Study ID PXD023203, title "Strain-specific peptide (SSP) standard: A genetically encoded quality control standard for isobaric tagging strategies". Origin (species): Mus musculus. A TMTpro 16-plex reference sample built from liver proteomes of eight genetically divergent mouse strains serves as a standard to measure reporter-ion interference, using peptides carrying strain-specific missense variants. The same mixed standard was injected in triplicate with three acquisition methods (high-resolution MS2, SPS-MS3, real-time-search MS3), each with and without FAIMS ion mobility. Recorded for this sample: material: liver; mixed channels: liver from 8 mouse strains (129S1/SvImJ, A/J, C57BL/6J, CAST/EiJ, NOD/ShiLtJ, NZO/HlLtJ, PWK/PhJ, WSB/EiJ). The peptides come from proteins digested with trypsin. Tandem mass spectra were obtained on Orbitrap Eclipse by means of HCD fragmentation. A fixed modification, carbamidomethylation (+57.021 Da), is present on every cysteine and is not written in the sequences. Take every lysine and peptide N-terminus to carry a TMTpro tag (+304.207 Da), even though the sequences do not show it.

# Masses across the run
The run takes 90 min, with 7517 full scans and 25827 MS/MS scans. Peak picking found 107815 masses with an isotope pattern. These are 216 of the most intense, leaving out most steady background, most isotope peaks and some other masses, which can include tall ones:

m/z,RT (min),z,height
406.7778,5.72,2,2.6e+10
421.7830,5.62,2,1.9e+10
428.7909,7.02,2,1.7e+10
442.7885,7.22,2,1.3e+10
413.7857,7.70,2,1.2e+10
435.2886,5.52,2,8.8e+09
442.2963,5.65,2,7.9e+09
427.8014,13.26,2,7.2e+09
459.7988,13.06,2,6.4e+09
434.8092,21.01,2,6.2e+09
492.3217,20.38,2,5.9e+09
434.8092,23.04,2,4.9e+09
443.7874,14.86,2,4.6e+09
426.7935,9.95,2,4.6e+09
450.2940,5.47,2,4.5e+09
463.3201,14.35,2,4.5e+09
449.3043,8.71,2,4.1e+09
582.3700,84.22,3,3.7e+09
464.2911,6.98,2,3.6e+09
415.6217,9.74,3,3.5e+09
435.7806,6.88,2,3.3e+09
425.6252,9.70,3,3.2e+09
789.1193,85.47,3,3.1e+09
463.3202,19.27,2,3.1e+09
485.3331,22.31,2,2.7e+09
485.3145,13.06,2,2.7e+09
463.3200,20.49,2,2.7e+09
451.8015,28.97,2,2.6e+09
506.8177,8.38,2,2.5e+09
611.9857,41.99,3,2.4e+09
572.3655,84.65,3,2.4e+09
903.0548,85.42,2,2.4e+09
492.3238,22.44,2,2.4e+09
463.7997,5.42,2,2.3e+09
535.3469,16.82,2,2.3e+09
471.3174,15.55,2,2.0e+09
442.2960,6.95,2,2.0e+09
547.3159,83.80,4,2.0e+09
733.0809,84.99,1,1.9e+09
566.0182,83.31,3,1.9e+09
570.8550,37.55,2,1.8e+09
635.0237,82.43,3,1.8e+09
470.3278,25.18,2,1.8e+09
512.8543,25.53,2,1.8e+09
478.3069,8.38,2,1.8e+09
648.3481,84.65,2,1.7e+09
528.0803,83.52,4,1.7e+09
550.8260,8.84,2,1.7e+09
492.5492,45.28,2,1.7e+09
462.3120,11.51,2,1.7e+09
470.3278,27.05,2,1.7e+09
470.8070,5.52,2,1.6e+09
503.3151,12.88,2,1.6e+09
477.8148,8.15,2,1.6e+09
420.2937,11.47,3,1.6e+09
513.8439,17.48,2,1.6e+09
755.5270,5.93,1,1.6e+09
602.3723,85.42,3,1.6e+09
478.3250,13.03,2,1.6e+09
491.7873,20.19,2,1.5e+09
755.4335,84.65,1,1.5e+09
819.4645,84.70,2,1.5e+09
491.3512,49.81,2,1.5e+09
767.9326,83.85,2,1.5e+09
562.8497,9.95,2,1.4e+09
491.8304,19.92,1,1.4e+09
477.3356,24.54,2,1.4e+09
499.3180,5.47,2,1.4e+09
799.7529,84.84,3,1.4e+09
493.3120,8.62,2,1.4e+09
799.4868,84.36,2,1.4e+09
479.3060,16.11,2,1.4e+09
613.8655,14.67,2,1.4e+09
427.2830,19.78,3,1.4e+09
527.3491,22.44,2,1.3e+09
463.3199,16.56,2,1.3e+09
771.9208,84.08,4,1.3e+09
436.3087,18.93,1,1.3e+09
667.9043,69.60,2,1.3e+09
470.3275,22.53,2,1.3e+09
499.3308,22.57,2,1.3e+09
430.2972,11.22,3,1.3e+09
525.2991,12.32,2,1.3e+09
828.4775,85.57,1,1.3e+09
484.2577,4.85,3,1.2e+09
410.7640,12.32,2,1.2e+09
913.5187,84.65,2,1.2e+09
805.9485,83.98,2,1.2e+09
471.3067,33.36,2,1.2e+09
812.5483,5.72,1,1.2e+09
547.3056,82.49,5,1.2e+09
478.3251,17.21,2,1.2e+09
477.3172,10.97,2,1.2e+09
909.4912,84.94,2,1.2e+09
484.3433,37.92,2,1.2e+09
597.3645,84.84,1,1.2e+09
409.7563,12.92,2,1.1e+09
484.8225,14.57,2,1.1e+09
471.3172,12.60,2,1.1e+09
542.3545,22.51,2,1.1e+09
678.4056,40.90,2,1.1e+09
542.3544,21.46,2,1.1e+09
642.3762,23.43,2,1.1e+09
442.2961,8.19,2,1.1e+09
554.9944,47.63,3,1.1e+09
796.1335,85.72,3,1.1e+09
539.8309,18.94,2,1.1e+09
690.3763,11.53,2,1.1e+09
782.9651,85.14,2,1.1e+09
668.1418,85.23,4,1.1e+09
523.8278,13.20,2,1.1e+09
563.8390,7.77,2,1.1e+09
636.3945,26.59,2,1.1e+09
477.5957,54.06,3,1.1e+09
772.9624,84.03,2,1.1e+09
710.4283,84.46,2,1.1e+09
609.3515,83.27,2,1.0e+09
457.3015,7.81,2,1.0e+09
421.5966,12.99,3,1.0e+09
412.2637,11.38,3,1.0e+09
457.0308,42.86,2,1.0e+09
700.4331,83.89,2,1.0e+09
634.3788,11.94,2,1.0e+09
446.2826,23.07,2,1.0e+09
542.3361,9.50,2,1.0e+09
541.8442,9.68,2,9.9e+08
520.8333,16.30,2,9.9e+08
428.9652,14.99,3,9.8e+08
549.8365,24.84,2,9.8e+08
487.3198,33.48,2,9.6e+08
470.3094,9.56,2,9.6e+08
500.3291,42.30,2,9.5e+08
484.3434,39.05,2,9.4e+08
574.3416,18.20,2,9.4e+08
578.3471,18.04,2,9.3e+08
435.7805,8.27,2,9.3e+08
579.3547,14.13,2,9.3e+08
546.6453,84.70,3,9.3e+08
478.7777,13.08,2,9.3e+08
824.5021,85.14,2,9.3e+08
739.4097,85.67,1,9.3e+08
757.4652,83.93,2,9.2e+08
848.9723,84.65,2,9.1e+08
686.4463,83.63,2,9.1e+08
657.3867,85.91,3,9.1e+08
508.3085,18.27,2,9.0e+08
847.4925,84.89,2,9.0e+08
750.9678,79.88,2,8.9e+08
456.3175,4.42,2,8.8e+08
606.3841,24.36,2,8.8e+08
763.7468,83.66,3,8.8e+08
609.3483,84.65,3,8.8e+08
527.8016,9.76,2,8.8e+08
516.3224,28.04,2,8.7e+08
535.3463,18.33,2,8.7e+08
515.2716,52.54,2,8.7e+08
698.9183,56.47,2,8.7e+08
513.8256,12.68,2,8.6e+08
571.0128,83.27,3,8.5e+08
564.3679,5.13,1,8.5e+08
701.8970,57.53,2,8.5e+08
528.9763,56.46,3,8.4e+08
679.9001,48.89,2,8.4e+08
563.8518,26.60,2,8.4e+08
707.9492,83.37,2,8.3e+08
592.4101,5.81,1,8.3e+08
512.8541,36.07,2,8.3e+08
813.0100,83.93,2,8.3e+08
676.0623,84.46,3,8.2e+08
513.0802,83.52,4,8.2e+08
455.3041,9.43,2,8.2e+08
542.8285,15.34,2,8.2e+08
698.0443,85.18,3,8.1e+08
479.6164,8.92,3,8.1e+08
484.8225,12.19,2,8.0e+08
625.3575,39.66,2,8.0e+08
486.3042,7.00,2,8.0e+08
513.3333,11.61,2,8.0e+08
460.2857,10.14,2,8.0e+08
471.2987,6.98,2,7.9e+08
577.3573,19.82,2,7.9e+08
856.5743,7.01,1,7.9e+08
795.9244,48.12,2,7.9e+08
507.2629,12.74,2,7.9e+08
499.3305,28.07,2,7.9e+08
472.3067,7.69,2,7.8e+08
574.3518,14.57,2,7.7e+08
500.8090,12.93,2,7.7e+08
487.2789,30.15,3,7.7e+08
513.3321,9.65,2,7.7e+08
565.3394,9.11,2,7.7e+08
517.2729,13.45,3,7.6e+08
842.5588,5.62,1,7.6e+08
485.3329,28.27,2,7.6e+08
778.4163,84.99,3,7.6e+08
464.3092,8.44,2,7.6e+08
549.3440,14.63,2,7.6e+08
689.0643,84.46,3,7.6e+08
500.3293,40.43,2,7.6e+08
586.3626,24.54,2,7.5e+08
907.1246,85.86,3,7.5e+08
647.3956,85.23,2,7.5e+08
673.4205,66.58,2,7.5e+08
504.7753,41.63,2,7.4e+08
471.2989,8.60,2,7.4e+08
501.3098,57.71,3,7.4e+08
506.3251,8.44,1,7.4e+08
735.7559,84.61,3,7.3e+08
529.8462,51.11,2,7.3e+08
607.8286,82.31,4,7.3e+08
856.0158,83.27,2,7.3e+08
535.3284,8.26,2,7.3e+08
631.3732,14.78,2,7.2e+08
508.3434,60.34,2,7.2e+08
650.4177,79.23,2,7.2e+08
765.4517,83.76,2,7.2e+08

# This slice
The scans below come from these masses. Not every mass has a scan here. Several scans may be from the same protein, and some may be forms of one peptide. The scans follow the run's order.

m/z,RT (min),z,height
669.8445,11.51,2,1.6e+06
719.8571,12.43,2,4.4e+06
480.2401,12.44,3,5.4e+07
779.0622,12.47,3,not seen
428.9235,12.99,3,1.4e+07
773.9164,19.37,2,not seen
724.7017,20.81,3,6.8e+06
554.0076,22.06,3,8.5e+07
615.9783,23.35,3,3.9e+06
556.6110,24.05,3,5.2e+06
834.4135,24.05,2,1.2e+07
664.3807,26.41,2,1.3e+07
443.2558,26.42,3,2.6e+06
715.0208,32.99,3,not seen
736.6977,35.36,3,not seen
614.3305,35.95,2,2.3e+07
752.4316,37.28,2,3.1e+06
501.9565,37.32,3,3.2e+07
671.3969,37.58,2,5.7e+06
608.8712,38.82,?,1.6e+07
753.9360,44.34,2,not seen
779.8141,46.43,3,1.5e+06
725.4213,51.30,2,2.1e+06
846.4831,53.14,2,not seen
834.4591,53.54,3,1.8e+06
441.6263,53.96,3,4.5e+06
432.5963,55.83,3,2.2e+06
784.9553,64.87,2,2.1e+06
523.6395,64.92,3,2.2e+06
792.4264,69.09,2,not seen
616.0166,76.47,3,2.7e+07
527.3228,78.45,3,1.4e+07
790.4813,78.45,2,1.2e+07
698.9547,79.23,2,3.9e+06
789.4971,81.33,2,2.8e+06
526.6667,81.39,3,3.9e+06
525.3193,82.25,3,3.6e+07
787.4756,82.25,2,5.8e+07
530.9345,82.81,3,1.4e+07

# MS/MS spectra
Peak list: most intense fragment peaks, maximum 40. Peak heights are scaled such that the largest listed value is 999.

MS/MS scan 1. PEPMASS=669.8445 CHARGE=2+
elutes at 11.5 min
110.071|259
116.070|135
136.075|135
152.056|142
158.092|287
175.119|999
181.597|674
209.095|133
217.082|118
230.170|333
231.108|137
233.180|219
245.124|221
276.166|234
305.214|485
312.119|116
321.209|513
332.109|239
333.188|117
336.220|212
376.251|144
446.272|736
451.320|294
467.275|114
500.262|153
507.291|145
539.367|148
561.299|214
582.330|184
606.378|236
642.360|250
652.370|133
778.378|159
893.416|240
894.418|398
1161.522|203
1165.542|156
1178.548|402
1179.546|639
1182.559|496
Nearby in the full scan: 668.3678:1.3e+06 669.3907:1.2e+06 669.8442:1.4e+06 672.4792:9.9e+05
Fragment matches:
- y1, 175.12
- y3, 333.19
- y4, 446.27
- y5, 561.30
- b1, 376.25
- b6, 893.42
- y1-NH3, 158.09
- y2-NH3, 245.12
- int SED, 332.11
- intact tag, 305.21
Peptide call: AGESEDLASR
Estimated confidence: 99%

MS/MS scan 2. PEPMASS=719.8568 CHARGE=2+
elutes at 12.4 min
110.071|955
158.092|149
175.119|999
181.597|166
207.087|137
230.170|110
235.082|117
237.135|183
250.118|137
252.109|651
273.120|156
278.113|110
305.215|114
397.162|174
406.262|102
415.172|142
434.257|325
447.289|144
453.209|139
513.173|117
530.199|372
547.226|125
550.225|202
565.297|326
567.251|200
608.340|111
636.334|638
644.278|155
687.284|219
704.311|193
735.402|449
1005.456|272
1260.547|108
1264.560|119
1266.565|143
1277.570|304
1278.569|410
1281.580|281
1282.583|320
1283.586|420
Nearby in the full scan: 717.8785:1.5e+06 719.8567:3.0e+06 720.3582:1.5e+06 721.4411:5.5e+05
Fragment matches:
- y1, 175.12
- y3, 453.21
- y4, 567.25
- y5, 704.31
- y8, 1005.46
- b1, 434.26
- b2, 565.30
- b3, 636.33
- b4, 735.40
- y1-NH3, 158.09
- y2-NH3, 273.12
- y4-NH3, 550.23
- y5-NH3, 687.28
- a1, 406.26
- a3, 608.34
- int VH, 237.14
- int NY-CO, 250.12
- int HN, 252.11
- int NY, 278.11
- int HNY, 415.17
- int HNYD, 530.20
- imm. H, 110.07
- intact tag, 305.22
Peptide call: EMAVHNYDR
Estimated confidence: 99%

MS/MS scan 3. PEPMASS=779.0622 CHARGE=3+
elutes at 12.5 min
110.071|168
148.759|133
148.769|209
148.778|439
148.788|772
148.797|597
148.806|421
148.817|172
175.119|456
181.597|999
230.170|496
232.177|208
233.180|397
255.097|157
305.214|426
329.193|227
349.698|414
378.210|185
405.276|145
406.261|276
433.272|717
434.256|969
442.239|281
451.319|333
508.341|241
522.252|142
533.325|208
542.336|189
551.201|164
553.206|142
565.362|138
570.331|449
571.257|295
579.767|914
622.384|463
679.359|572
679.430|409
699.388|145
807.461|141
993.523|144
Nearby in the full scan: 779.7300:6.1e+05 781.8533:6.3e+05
Fragment matches:
- y1, 451.32
- y2, 508.34
- y3, 565.36
- y4, 622.38
- y6, 807.46
- y8, 993.52
- b1, 433.27
- b2, 570.33
- b3²⁺, 349.70
- b4²⁺, 378.21
- b5²⁺, 442.24
- b6²⁺, 522.25
- b7²⁺, 579.77
- b7-NH3²⁺, 571.26
- a1, 405.28
- a2, 542.34
- imm. H, 110.07
- intact tag, 305.21
Peptide call: QHQGQCDLAGEGQGGGK
Estimated confidence: 99%

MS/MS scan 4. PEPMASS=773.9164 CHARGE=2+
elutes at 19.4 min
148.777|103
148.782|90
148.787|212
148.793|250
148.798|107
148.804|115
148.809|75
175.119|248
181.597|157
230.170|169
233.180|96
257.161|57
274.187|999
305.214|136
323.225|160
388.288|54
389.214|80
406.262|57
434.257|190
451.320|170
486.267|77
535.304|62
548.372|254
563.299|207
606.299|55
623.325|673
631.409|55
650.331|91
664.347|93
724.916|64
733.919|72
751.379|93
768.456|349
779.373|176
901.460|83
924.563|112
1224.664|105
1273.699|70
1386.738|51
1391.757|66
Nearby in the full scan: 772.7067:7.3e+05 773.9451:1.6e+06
Fragment matches:
- y1, 451.32
- y4, 768.46
- b1, 434.26
- b2, 563.30
- b3, 650.33
- b4, 779.37
- a1, 406.26
- a2, 535.30
- a4, 751.38
- intact tag, 305.21
Peptide call: EESEPGYK
Estimated confidence: 99%

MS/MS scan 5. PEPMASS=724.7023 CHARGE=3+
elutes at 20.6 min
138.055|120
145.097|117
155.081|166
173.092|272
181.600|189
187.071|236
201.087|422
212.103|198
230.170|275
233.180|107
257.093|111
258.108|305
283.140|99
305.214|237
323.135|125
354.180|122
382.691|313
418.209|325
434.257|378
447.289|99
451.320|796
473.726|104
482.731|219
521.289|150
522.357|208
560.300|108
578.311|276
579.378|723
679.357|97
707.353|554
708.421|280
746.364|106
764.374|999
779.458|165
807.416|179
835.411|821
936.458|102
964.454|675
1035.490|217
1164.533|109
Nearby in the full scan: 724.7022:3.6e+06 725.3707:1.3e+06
Fragment matches:
- y1, 451.32
- y2, 522.36
- y3, 579.38
- y4, 708.42
- y5, 779.46
- b1, 434.26
- b2, 521.29
- b3, 578.31
- b4, 707.35
- b5, 764.37
- b6, 835.41
- b7, 964.45
- b8, 1035.49
- b9, 1164.53
- b3-H2O, 560.30
- b5-H2O, 746.36
- a4, 679.36
- a6, 807.42
- a7, 936.46
- int AT-CO, 145.10
- int AT-H2O, 155.08
- int AT, 173.09
- int GE, 187.07
- int AE, 201.09
- int EGA, 258.11
- intact tag, 305.21
Peptide call: ESGEGAEAEGATAEGAK
Estimated confidence: 99%

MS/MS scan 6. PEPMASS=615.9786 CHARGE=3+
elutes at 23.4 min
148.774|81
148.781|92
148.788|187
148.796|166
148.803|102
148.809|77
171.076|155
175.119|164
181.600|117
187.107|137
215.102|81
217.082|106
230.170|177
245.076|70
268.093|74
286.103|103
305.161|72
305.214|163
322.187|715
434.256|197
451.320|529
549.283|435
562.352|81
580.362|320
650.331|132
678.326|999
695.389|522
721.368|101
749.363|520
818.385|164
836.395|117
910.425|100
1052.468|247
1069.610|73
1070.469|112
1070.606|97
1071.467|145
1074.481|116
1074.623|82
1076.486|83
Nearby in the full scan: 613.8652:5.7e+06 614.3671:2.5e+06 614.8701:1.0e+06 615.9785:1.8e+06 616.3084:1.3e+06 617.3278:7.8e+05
Fragment matches:
- y1, 451.32
- y2, 580.36
- y3, 695.39
- b1, 434.26
- b2, 549.28
- b3, 678.33
- b4, 749.36
- b5, 836.40
- b7, 1052.47
- y2-H2O, 562.35
- b5-H2O, 818.39
- a3, 650.33
- a4, 721.37
- int DV-CO, 187.11
- int DV, 215.10
- int TD, 217.08
- int DE, 245.08
- intact tag, 305.21
Peptide call: EDEASTDVDEK
Estimated confidence: 99%

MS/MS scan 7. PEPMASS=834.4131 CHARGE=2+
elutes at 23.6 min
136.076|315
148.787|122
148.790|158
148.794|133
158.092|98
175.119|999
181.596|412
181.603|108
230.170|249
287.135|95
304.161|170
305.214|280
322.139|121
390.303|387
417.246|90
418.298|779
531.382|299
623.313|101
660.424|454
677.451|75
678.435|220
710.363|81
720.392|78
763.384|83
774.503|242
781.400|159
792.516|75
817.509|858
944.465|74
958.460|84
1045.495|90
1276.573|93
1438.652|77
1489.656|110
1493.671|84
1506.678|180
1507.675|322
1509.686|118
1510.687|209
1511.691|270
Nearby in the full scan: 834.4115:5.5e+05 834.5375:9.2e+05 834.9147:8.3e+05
Fragment matches:
- y1, 175.12
- y2, 304.16
- y5, 623.31
- y8, 958.46
- y12, 1276.57
- b5, 710.36
- b6, 781.40
- b7, 944.47
- y1-NH3, 158.09
- y2-NH3, 287.14
- b6-H2O, 763.38
- int SAY, 322.14
- imm. Y, 136.08
- intact tag, 305.21
Peptide call: SGSSSAYTGYVER
Estimated confidence: 99%

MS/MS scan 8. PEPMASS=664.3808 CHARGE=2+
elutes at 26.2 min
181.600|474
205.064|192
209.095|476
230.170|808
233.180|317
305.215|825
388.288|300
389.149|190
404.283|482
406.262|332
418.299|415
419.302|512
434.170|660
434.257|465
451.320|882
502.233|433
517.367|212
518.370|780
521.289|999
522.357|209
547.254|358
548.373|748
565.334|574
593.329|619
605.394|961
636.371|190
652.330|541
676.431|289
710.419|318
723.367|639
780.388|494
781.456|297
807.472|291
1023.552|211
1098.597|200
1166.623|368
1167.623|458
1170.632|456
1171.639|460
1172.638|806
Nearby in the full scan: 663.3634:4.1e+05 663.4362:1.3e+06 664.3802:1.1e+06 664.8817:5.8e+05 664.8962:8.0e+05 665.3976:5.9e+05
Fragment matches:
- y1, 451.32
- y2, 548.37
- y3, 605.39
- y4, 676.43
- y5, 807.47
- b1, 406.26
- b2, 521.29
- b3, 652.33
- b4, 723.37
- b5, 780.39
- intact tag, 305.22
Peptide call: TDMAGPK
Estimated confidence: 99%

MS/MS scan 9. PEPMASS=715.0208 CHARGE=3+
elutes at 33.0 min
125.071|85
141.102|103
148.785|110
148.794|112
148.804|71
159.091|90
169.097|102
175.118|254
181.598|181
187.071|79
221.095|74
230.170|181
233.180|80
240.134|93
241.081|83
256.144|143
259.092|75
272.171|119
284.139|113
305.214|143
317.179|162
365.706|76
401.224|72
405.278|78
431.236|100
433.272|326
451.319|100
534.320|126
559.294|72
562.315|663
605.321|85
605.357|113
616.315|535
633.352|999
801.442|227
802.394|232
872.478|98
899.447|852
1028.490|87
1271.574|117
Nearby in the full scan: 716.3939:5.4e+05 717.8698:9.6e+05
Fragment matches:
- y1, 175.12
- y3, 431.24
- y4, 559.29
- y5, 616.32
- y6, 802.39
- y7, 899.45
- y8, 1028.49
- y11, 1271.57
- b1, 433.27
- b2, 562.32
- b3, 633.35
- b5, 801.44
- b6, 872.48
- a1, 405.28
- a2, 534.32
- a3, 605.36
- int AP-CO, 141.10
- int AP, 169.10
- int GE, 187.07
- int APA, 240.13
- int EE-H2O, 241.08
- int PW-CO, 256.14
- int EE, 259.09
- int PW, 284.14
- imm. W, 159.09
- intact tag, 305.21
Peptide call: QEAPAAGGEEPWGQQQR
Estimated confidence: 99%

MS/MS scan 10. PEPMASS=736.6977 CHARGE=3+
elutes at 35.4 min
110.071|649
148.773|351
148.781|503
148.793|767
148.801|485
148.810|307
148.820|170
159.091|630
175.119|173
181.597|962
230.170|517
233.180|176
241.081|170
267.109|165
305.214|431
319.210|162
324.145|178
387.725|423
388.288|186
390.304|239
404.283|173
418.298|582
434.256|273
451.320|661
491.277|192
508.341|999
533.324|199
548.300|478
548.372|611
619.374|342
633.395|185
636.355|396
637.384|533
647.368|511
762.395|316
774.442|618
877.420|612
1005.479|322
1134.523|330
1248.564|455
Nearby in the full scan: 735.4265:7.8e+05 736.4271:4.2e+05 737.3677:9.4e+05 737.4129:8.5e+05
Fragment matches:
- y1, 451.32
- y2, 508.34
- y3, 637.38
- y4, 774.44
- y4²⁺, 387.73
- b2, 491.28
- b3, 548.30
- b4, 647.37
- b5, 762.40
- b6, 877.42
- b7, 1005.48
- b8, 1134.52
- b9, 1248.56
- y3-H2O, 619.37
- int HE, 267.11
- int WH, 324.15
- imm. H, 110.07
- imm. W, 159.09
- intact tag, 305.21
Peptide call: S(+27.99)AGVDDQENWHEGK
Estimated confidence: 90%

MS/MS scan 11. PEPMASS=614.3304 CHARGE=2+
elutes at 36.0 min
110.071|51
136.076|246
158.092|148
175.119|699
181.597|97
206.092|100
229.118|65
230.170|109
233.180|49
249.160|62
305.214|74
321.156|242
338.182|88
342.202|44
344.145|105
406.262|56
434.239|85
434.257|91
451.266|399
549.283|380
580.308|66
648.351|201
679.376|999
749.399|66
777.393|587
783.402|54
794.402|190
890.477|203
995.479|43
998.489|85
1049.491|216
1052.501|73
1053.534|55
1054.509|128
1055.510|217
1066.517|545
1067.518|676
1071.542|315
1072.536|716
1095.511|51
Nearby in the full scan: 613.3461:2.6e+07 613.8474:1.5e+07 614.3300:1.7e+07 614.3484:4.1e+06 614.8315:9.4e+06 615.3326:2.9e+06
Fragment matches:
- y1, 175.12
- y2, 338.18
- y3, 451.27
- y4, 580.31
- y5, 679.38
- y6, 794.40
- b1, 434.26
- b2, 549.28
- b3, 648.35
- b4, 777.39
- b5, 890.48
- b6, 1053.53
- y1-NH3, 158.09
- y2-NH3, 321.16
- y3-NH3, 434.24
- a1, 406.26
- a4, 749.40
- int VE, 229.12
- int VEL, 342.20
- int DVE, 344.15
- imm. Y, 136.08
- intact tag, 305.21
Peptide call: EDVELYR
Estimated confidence: 99%

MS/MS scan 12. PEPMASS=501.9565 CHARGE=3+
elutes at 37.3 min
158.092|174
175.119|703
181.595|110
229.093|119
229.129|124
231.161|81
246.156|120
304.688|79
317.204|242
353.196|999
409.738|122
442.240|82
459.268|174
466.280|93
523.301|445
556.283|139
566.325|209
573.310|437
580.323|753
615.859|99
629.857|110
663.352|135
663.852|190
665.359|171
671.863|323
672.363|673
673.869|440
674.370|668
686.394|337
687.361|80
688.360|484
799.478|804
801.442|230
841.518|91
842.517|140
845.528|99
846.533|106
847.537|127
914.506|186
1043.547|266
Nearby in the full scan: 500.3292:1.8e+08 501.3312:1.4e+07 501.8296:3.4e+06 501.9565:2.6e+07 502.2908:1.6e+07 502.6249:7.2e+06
Fragment matches:
- y1, 175.12
- y2, 246.16
- y4, 459.27
- y5, 573.31
- y6, 686.39
- y7, 799.48
- y8, 914.51
- y9, 1043.55
- b1²⁺, 231.16
- b3²⁺, 353.20
- b4²⁺, 409.74
- b5²⁺, 466.28
- b6²⁺, 523.30
- b7²⁺, 580.32
- b8²⁺, 629.86
- y1-NH3, 158.09
- y2-NH3, 229.13
- y4-NH3, 442.24
- y5-NH3, 556.28
- b3-NH3, 688.36
- b4-NH3, 801.44
- int NN, 229.09
Peptide call: REDLLNNVAR
Estimated confidence: 99%

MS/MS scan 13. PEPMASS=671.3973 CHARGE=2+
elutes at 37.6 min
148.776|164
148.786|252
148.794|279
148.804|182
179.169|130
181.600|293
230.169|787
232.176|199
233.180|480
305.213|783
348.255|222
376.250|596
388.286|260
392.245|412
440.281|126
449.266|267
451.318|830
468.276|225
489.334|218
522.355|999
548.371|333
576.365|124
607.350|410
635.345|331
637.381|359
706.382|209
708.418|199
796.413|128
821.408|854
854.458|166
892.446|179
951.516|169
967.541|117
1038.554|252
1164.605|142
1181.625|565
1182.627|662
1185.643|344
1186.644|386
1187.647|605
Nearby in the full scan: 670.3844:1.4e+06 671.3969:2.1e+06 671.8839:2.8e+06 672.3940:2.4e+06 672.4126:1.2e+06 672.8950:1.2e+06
Fragment matches:
- y1, 451.32
- y3, 637.38
- b1, 376.25
- b2, 489.33
- b3, 576.37
- a1, 348.26
- a3, 548.37
- intact tag, 305.21
Peptide call: ALST(+27.99)GEK
Estimated confidence: 85%

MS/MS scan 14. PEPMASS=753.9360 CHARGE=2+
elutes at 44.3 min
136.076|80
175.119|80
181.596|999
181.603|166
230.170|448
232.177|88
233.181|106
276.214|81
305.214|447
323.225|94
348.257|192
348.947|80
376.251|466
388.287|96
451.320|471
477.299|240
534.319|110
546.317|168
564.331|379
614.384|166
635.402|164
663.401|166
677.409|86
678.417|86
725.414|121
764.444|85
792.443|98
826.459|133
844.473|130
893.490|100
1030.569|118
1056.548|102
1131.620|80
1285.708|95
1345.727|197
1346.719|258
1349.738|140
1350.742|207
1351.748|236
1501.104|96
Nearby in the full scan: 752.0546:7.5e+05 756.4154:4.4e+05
Fragment matches:
- y1, 451.32
- y2, 614.38
- y4, 844.47
- y6, 1030.57
- y7, 1131.62
- b1, 376.25
- b2, 477.30
- b3, 564.33
- b4, 663.40
- b5, 764.44
- b6, 893.49
- b7, 1056.55
- y3-H2O, 725.41
- y4-H2O, 826.46
- b3-H2O, 546.32
- a1, 348.26
- a4, 635.40
- imm. Y, 136.08
- intact tag, 305.21
Peptide call: ATSVTT(+27.99)YK
Estimated confidence: 55%
Not ruled out: ATSVT(+27.99)TYK (35%)
Localization is not certain.

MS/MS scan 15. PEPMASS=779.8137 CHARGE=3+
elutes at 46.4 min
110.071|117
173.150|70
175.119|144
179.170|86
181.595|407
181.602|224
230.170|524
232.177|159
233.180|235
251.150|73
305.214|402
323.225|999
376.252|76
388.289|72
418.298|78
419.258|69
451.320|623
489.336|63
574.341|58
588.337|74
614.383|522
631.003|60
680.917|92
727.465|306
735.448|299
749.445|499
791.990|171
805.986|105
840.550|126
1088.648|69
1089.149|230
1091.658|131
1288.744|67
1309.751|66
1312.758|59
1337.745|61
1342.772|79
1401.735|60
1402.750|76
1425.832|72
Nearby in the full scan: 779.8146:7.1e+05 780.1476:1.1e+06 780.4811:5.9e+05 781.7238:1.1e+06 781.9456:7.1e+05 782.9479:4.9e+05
Fragment matches:
- y1, 451.32
- b3²⁺, 323.23
- b7, 1088.65
- b8²⁺, 588.34
- b9, 1288.74
- b12-H2O²⁺, 805.99
- intact tag, 305.21
Peptide call: RIALTDNSLIARSLGK with an M+1 precursor
Estimated confidence: 50%

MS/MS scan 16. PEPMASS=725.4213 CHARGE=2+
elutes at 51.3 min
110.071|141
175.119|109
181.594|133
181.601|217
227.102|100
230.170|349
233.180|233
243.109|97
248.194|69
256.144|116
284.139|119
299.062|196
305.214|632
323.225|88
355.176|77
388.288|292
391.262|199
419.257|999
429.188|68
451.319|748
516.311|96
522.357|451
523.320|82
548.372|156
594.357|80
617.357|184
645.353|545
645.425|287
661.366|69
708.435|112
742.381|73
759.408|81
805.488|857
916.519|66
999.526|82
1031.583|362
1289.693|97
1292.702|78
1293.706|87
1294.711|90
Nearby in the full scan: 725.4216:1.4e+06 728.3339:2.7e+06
Fragment matches:
- y1, 451.32
- y2, 522.36
- y3, 708.44
- y4, 805.49
- y6, 1031.58
- b1, 419.26
- b2, 516.31
- b3, 645.35
- b6, 999.53
- y5-H2O, 916.52
- a1, 391.26
- a3, 617.36
- int PE, 227.10
- int PW-CO, 256.14
- int PW, 284.14
- int PWA, 355.18
- intact tag, 305.21
Peptide call: NPEPWAK
Estimated confidence: 99%

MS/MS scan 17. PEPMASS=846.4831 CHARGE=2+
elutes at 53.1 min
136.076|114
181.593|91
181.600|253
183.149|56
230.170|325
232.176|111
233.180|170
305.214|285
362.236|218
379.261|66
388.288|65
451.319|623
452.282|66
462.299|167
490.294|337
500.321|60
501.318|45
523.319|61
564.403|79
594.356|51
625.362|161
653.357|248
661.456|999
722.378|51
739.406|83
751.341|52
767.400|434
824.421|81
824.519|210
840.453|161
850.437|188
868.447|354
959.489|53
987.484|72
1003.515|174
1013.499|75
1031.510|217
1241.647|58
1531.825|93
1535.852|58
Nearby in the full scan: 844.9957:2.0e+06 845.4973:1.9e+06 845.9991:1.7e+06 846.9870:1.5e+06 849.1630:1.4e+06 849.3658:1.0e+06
Fragment matches:
- y1, 451.32
- y2, 564.40
- y3, 661.46
- y4, 824.52
- b1, 362.24
- b2, 490.29
- b3, 653.36
- b4, 767.40
- b5, 868.45
- b6, 1031.51
- b8, 1241.65
- b5-H2O, 850.44
- b6-H2O, 1013.50
- a2, 462.30
- a3, 625.36
- a4, 739.41
- a5, 840.45
- a6, 1003.52
- imm. Y, 136.08
- intact tag, 305.21
Peptide call: GQYNTYPIK
Estimated confidence: 99%

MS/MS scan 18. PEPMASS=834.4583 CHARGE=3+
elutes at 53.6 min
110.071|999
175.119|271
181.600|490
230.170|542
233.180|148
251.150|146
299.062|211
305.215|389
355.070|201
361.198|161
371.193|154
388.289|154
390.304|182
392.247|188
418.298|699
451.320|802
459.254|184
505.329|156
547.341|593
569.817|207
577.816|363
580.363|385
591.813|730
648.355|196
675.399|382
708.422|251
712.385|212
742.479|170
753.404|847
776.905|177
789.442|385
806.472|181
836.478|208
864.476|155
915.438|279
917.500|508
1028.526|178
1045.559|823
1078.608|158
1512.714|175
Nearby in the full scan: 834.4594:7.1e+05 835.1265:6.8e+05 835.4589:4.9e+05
Fragment matches:
- y1, 451.32
- y2, 580.36
- y3, 708.42
- y4, 836.48
- y6, 1078.61
- b1, 418.30
- b2, 547.34
- b3, 675.40
- b4, 789.44
- b5, 917.50
- b6, 1045.56
- b7²⁺, 591.81
- b8²⁺, 648.36
- b9²⁺, 712.39
- b10²⁺, 776.91
- b6-NH3, 1028.53
- a1, 390.30
- int HL, 251.15
- int LQE, 371.19
- imm. H, 110.07
- intact tag, 305.22
Peptide call: LEQNQQHLQELQQEK
Estimated confidence: 99%

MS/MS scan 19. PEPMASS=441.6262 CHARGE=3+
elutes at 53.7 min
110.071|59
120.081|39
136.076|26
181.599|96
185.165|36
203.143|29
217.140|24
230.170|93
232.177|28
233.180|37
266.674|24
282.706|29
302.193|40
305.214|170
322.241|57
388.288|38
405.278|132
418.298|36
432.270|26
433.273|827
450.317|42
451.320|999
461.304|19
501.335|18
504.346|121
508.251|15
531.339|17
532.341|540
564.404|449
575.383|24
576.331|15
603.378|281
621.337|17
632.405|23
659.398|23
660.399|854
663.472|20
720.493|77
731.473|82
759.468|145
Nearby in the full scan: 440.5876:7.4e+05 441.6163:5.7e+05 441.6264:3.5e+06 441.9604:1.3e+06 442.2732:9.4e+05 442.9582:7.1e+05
Fragment matches:
- y1, 451.32
- y2, 564.40
- y2²⁺, 282.71
- y3, 663.47
- y4, 720.49
- b1, 433.27
- b2, 532.34
- b3, 603.38
- b4, 660.40
- b5, 759.47
- a1, 405.28
- a2, 504.35
- a3, 575.38
- a4, 632.41
- a5, 731.47
- intact tag, 305.21
Peptide call: QVAGVIK
Estimated confidence: 99%

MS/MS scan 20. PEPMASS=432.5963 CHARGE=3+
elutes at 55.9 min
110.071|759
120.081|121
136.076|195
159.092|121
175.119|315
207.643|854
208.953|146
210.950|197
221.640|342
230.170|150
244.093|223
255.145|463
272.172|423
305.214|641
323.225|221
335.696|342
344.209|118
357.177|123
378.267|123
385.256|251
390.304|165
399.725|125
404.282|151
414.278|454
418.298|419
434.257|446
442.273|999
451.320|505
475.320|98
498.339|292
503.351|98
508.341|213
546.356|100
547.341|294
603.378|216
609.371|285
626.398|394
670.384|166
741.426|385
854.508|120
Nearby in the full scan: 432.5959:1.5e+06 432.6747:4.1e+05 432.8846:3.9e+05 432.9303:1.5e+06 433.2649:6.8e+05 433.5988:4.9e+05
Fragment matches:
- y1, 175.12
- y2, 272.17
- y3, 385.26
- y4, 498.34
- y5, 626.40
- y6, 741.43
- y7, 854.51
- b1, 442.27
- b1²⁺, 221.64
- b3, 670.38
- b3²⁺, 335.70
- b4²⁺, 399.73
- y2-NH3, 255.15
- y5-NH3, 609.37
- a1, 414.28
- int DQ, 244.09
- int LDQ, 357.18
- imm. H, 110.07
- intact tag, 305.21
Peptide call: HLDQIIPR
Estimated confidence: 99%

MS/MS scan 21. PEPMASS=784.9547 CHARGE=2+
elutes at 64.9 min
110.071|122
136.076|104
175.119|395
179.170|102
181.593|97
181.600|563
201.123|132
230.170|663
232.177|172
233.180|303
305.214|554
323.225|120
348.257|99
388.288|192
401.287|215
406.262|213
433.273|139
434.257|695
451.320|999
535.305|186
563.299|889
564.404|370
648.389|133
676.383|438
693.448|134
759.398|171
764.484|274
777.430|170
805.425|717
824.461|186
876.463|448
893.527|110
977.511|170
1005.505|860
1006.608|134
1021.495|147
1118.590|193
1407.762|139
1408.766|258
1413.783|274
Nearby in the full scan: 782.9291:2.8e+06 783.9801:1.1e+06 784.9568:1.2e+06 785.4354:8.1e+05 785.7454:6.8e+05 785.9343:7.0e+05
Fragment matches:
- y1, 451.32
- y2, 564.40
- y3, 693.45
- y4, 764.48
- y5, 893.53
- y6, 1006.61
- b1, 434.26
- b2, 563.30
- b3, 676.38
- b4, 805.43
- b5, 876.46
- b6, 1005.51
- b7, 1118.59
- a1, 406.26
- a2, 535.31
- a3, 648.39
- a4, 777.43
- a6, 977.51
- intact tag, 305.21
Peptide call: EEIEAEIK
Estimated confidence: 99%

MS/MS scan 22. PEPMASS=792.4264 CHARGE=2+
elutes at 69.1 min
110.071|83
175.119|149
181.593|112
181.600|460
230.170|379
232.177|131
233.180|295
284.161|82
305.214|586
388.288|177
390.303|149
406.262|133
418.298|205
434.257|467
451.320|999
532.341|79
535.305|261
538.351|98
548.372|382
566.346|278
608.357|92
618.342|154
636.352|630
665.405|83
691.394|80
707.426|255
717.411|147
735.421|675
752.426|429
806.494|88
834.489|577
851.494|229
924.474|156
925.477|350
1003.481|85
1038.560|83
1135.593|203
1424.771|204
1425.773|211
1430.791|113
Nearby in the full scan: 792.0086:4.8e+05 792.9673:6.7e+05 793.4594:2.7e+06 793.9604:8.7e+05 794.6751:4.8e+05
Fragment matches: -
Peptide call: no peptide assigned

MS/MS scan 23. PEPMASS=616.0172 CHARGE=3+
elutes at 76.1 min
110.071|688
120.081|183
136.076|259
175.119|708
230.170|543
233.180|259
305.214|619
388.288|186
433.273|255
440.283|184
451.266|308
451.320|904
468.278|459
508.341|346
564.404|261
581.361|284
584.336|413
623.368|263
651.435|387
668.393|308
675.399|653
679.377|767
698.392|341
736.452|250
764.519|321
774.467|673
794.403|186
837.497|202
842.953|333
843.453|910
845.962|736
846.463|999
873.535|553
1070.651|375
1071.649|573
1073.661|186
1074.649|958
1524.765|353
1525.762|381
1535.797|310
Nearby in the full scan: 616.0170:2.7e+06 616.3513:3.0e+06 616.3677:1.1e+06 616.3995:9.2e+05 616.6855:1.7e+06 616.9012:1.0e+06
Against scan 11, the neutral mass is about 618.38 Da heavier. Recurring here: that scan's y1, y3, y5 and y6.
Fragment matches:
- y1, 175.12
- y3, 451.27
- y5, 679.38
- y6, 794.40
- b4²⁺, 584.34
- b6²⁺, 698.39
- imm. Y, 136.08
- intact tag, 305.21
Peptide call: WKEDVELYR
Estimated confidence: 99%

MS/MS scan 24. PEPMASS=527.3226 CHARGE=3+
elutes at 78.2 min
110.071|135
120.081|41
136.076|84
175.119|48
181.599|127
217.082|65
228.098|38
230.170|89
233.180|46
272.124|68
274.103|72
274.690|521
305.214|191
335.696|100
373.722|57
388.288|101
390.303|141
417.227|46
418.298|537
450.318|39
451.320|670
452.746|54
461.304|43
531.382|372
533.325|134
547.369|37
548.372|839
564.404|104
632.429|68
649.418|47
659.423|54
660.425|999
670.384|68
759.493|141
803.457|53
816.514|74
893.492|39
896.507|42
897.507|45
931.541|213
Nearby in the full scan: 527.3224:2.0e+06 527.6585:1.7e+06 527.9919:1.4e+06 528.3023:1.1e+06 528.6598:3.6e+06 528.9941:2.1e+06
Fragment matches:
- y1, 451.32
- y2, 548.37
- y2²⁺, 274.69
- y3, 649.42
- b1, 418.30
- b2, 531.38
- b3, 660.43
- b4, 759.49
- b5, 816.51
- b6, 931.54
- y4-H2O²⁺, 373.72
- y5-H2O, 803.46
- a1, 390.30
- a3, 632.43
- int DT, 217.08
- int VGD, 272.12
- int GDT, 274.10
- intact tag, 305.21
Peptide call: IIEVGDTPK
Estimated confidence: 99%

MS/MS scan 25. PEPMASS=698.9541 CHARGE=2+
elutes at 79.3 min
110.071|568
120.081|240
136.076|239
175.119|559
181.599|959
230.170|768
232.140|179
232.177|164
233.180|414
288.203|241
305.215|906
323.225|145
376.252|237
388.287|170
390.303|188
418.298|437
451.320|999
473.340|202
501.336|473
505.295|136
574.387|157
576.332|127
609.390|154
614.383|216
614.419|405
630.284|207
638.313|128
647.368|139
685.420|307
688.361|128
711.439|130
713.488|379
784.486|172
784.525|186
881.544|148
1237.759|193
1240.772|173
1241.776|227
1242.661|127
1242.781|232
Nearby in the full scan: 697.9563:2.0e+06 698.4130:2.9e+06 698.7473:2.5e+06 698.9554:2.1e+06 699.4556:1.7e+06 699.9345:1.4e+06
Fragment matches:
- y1, 451.32
- y3, 609.39
- b1, 418.30
- b3, 574.39
- a1, 390.30
- intact tag, 305.22
Peptide call: LVGLTGTK
Estimated confidence: 25%

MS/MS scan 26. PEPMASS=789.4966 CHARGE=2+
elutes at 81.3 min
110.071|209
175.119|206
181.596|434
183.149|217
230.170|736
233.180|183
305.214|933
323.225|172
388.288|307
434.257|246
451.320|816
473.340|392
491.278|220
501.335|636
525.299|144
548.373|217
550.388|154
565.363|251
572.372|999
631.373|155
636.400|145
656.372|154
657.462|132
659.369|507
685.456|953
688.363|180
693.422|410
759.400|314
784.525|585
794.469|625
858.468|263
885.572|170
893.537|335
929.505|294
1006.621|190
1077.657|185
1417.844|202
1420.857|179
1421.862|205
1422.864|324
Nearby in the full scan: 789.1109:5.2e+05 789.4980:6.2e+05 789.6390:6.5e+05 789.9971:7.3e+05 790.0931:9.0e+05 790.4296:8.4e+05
Fragment matches:
- y1, 451.32
- y2, 565.36
- y3, 636.40
- y4, 693.42
- y5, 794.47
- y6, 893.54
- y7, 1006.62
- y8, 1077.66
- b2, 501.34
- b3, 572.37
- b4, 685.46
- b5, 784.53
- b6, 885.57
- a2, 473.34
- a4, 657.46
- intact tag, 305.21
Peptide call: PVALVTGANK
Estimated confidence: 99%

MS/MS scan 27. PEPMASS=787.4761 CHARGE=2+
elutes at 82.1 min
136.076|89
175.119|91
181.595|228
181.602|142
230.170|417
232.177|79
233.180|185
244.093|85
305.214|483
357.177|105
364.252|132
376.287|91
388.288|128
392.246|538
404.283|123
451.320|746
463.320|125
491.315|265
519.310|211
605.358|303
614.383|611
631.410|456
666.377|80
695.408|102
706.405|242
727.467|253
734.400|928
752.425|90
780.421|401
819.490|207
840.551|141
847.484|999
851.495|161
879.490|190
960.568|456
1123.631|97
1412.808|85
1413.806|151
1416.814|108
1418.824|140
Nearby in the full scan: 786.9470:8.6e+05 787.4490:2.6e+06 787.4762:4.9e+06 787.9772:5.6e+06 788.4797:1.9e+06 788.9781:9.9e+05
Fragment matches:
- y1, 451.32
- y2, 614.38
- y3, 727.47
- y4, 840.55
- b1, 392.25
- b2, 491.32
- b3, 605.36
- b4, 734.40
- b5, 847.48
- b6, 960.57
- b7, 1123.63
- a1, 364.25
- a2, 463.32
- a4, 706.41
- a5, 819.49
- int NE, 244.09
- int NEL, 357.18
- imm. Y, 136.08
- intact tag, 305.21
Peptide call: SVNELIYK
Estimated confidence: 99%

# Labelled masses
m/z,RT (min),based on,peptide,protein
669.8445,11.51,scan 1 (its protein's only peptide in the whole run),AGESEDLASR,Golga2 (rests on one peptide)
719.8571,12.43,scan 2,EMAVHNYDR,Mttp
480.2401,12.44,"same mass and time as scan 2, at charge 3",EMAVHNYDR,Mttp
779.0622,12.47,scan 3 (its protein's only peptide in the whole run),QHQGQCDLAGEGQGGGK,Efl1 (rests on one peptide)
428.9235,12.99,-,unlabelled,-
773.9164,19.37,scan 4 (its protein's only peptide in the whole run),EESEPGYK,Qars1 (rests on one peptide)
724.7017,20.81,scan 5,ESGEGAEAEGATAEGAK,Marcks
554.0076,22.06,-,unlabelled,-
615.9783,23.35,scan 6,EDEASTDVDEK,Slc16a1
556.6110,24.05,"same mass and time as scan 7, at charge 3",SGSSSAYTGYVER,Mttp
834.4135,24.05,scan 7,SGSSSAYTGYVER,Mttp
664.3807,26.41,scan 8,TDMAGPK,Cbr1
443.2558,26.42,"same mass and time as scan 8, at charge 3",TDMAGPK,Cbr1
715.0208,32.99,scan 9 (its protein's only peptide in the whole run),QEAPAAGGEEPWGQQQR,Hexim1 (rests on one peptide)
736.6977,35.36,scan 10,S(+27.99)AGVDDQENWHEGK,Lap3
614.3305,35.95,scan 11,EDVELYR,Apoa1
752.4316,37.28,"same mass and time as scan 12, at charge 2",REDLLNNVAR,Abat
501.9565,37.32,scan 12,REDLLNNVAR,Abat
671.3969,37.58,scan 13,ALST(+27.99)GEK,Ppia
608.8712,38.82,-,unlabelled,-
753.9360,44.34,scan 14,ATSVTT(+27.99)YK (site uncertain),Mttp
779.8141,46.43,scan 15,RIALTDNSLIARSLGK with an M+1 precursor (only a guess),"Rpl7, if the peptide is right"
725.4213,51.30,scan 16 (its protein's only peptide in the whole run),NPEPWAK,Inhca (rests on one peptide)
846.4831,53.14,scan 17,GQYNTYPIK,Sec61a1
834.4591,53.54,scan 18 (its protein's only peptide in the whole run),LEQNQQHLQELQQEK,Brcc3 (rests on one peptide)
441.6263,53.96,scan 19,QVAGVIK,Mttp
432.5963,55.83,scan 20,HLDQIIPR,Gcn1
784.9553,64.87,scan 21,EEIEAEIK,Psmd9
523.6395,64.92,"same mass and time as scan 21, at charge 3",EEIEAEIK,Psmd9
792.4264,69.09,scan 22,unlabelled,-
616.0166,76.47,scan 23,WKEDVELYR,Apoa1
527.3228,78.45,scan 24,IIEVGDTPK,Sec61a1 (or a close relative)
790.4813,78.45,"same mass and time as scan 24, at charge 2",IIEVGDTPK,Sec61a1 (or a close relative)
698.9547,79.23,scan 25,LVGLTGTK (only a guess),"Sco1, if the peptide is right"
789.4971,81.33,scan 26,PVALVTGANK,Cbr1
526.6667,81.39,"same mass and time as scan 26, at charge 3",PVALVTGANK,Cbr1
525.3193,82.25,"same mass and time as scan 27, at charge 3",SVNELIYK,Rpl7
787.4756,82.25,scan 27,SVNELIYK,Rpl7
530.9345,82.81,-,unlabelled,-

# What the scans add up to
- Scans 2, 7, 14 and 19: 4 peptides of Microsomal triglyceride transfer protein large subunit (Mttp, O08601). These scans cover residues 214-221, 272-278, 598-606 and 610-622 of its 894 residues.
- Scans 8 and 26: 2 peptides of Carbonyl reductase [NADPH] 1 (Cbr1, P48758). These scans cover residues 6-15 and 233-239 of its 277 residues.
- Scans 11 and 23: 2 peptides of Apolipoprotein A-I (Apoa1, Q00623). These scans cover residues 131-139 of its 264 residues.
- Scans 17 and 24: 2 peptides of Protein transport protein Sec61 subunit alpha isoform 1 (Sec61a1, P61620). These scans cover residues 99-107 and 274-282 of its 476 residues. 1 of the peptides could also come from a close relative.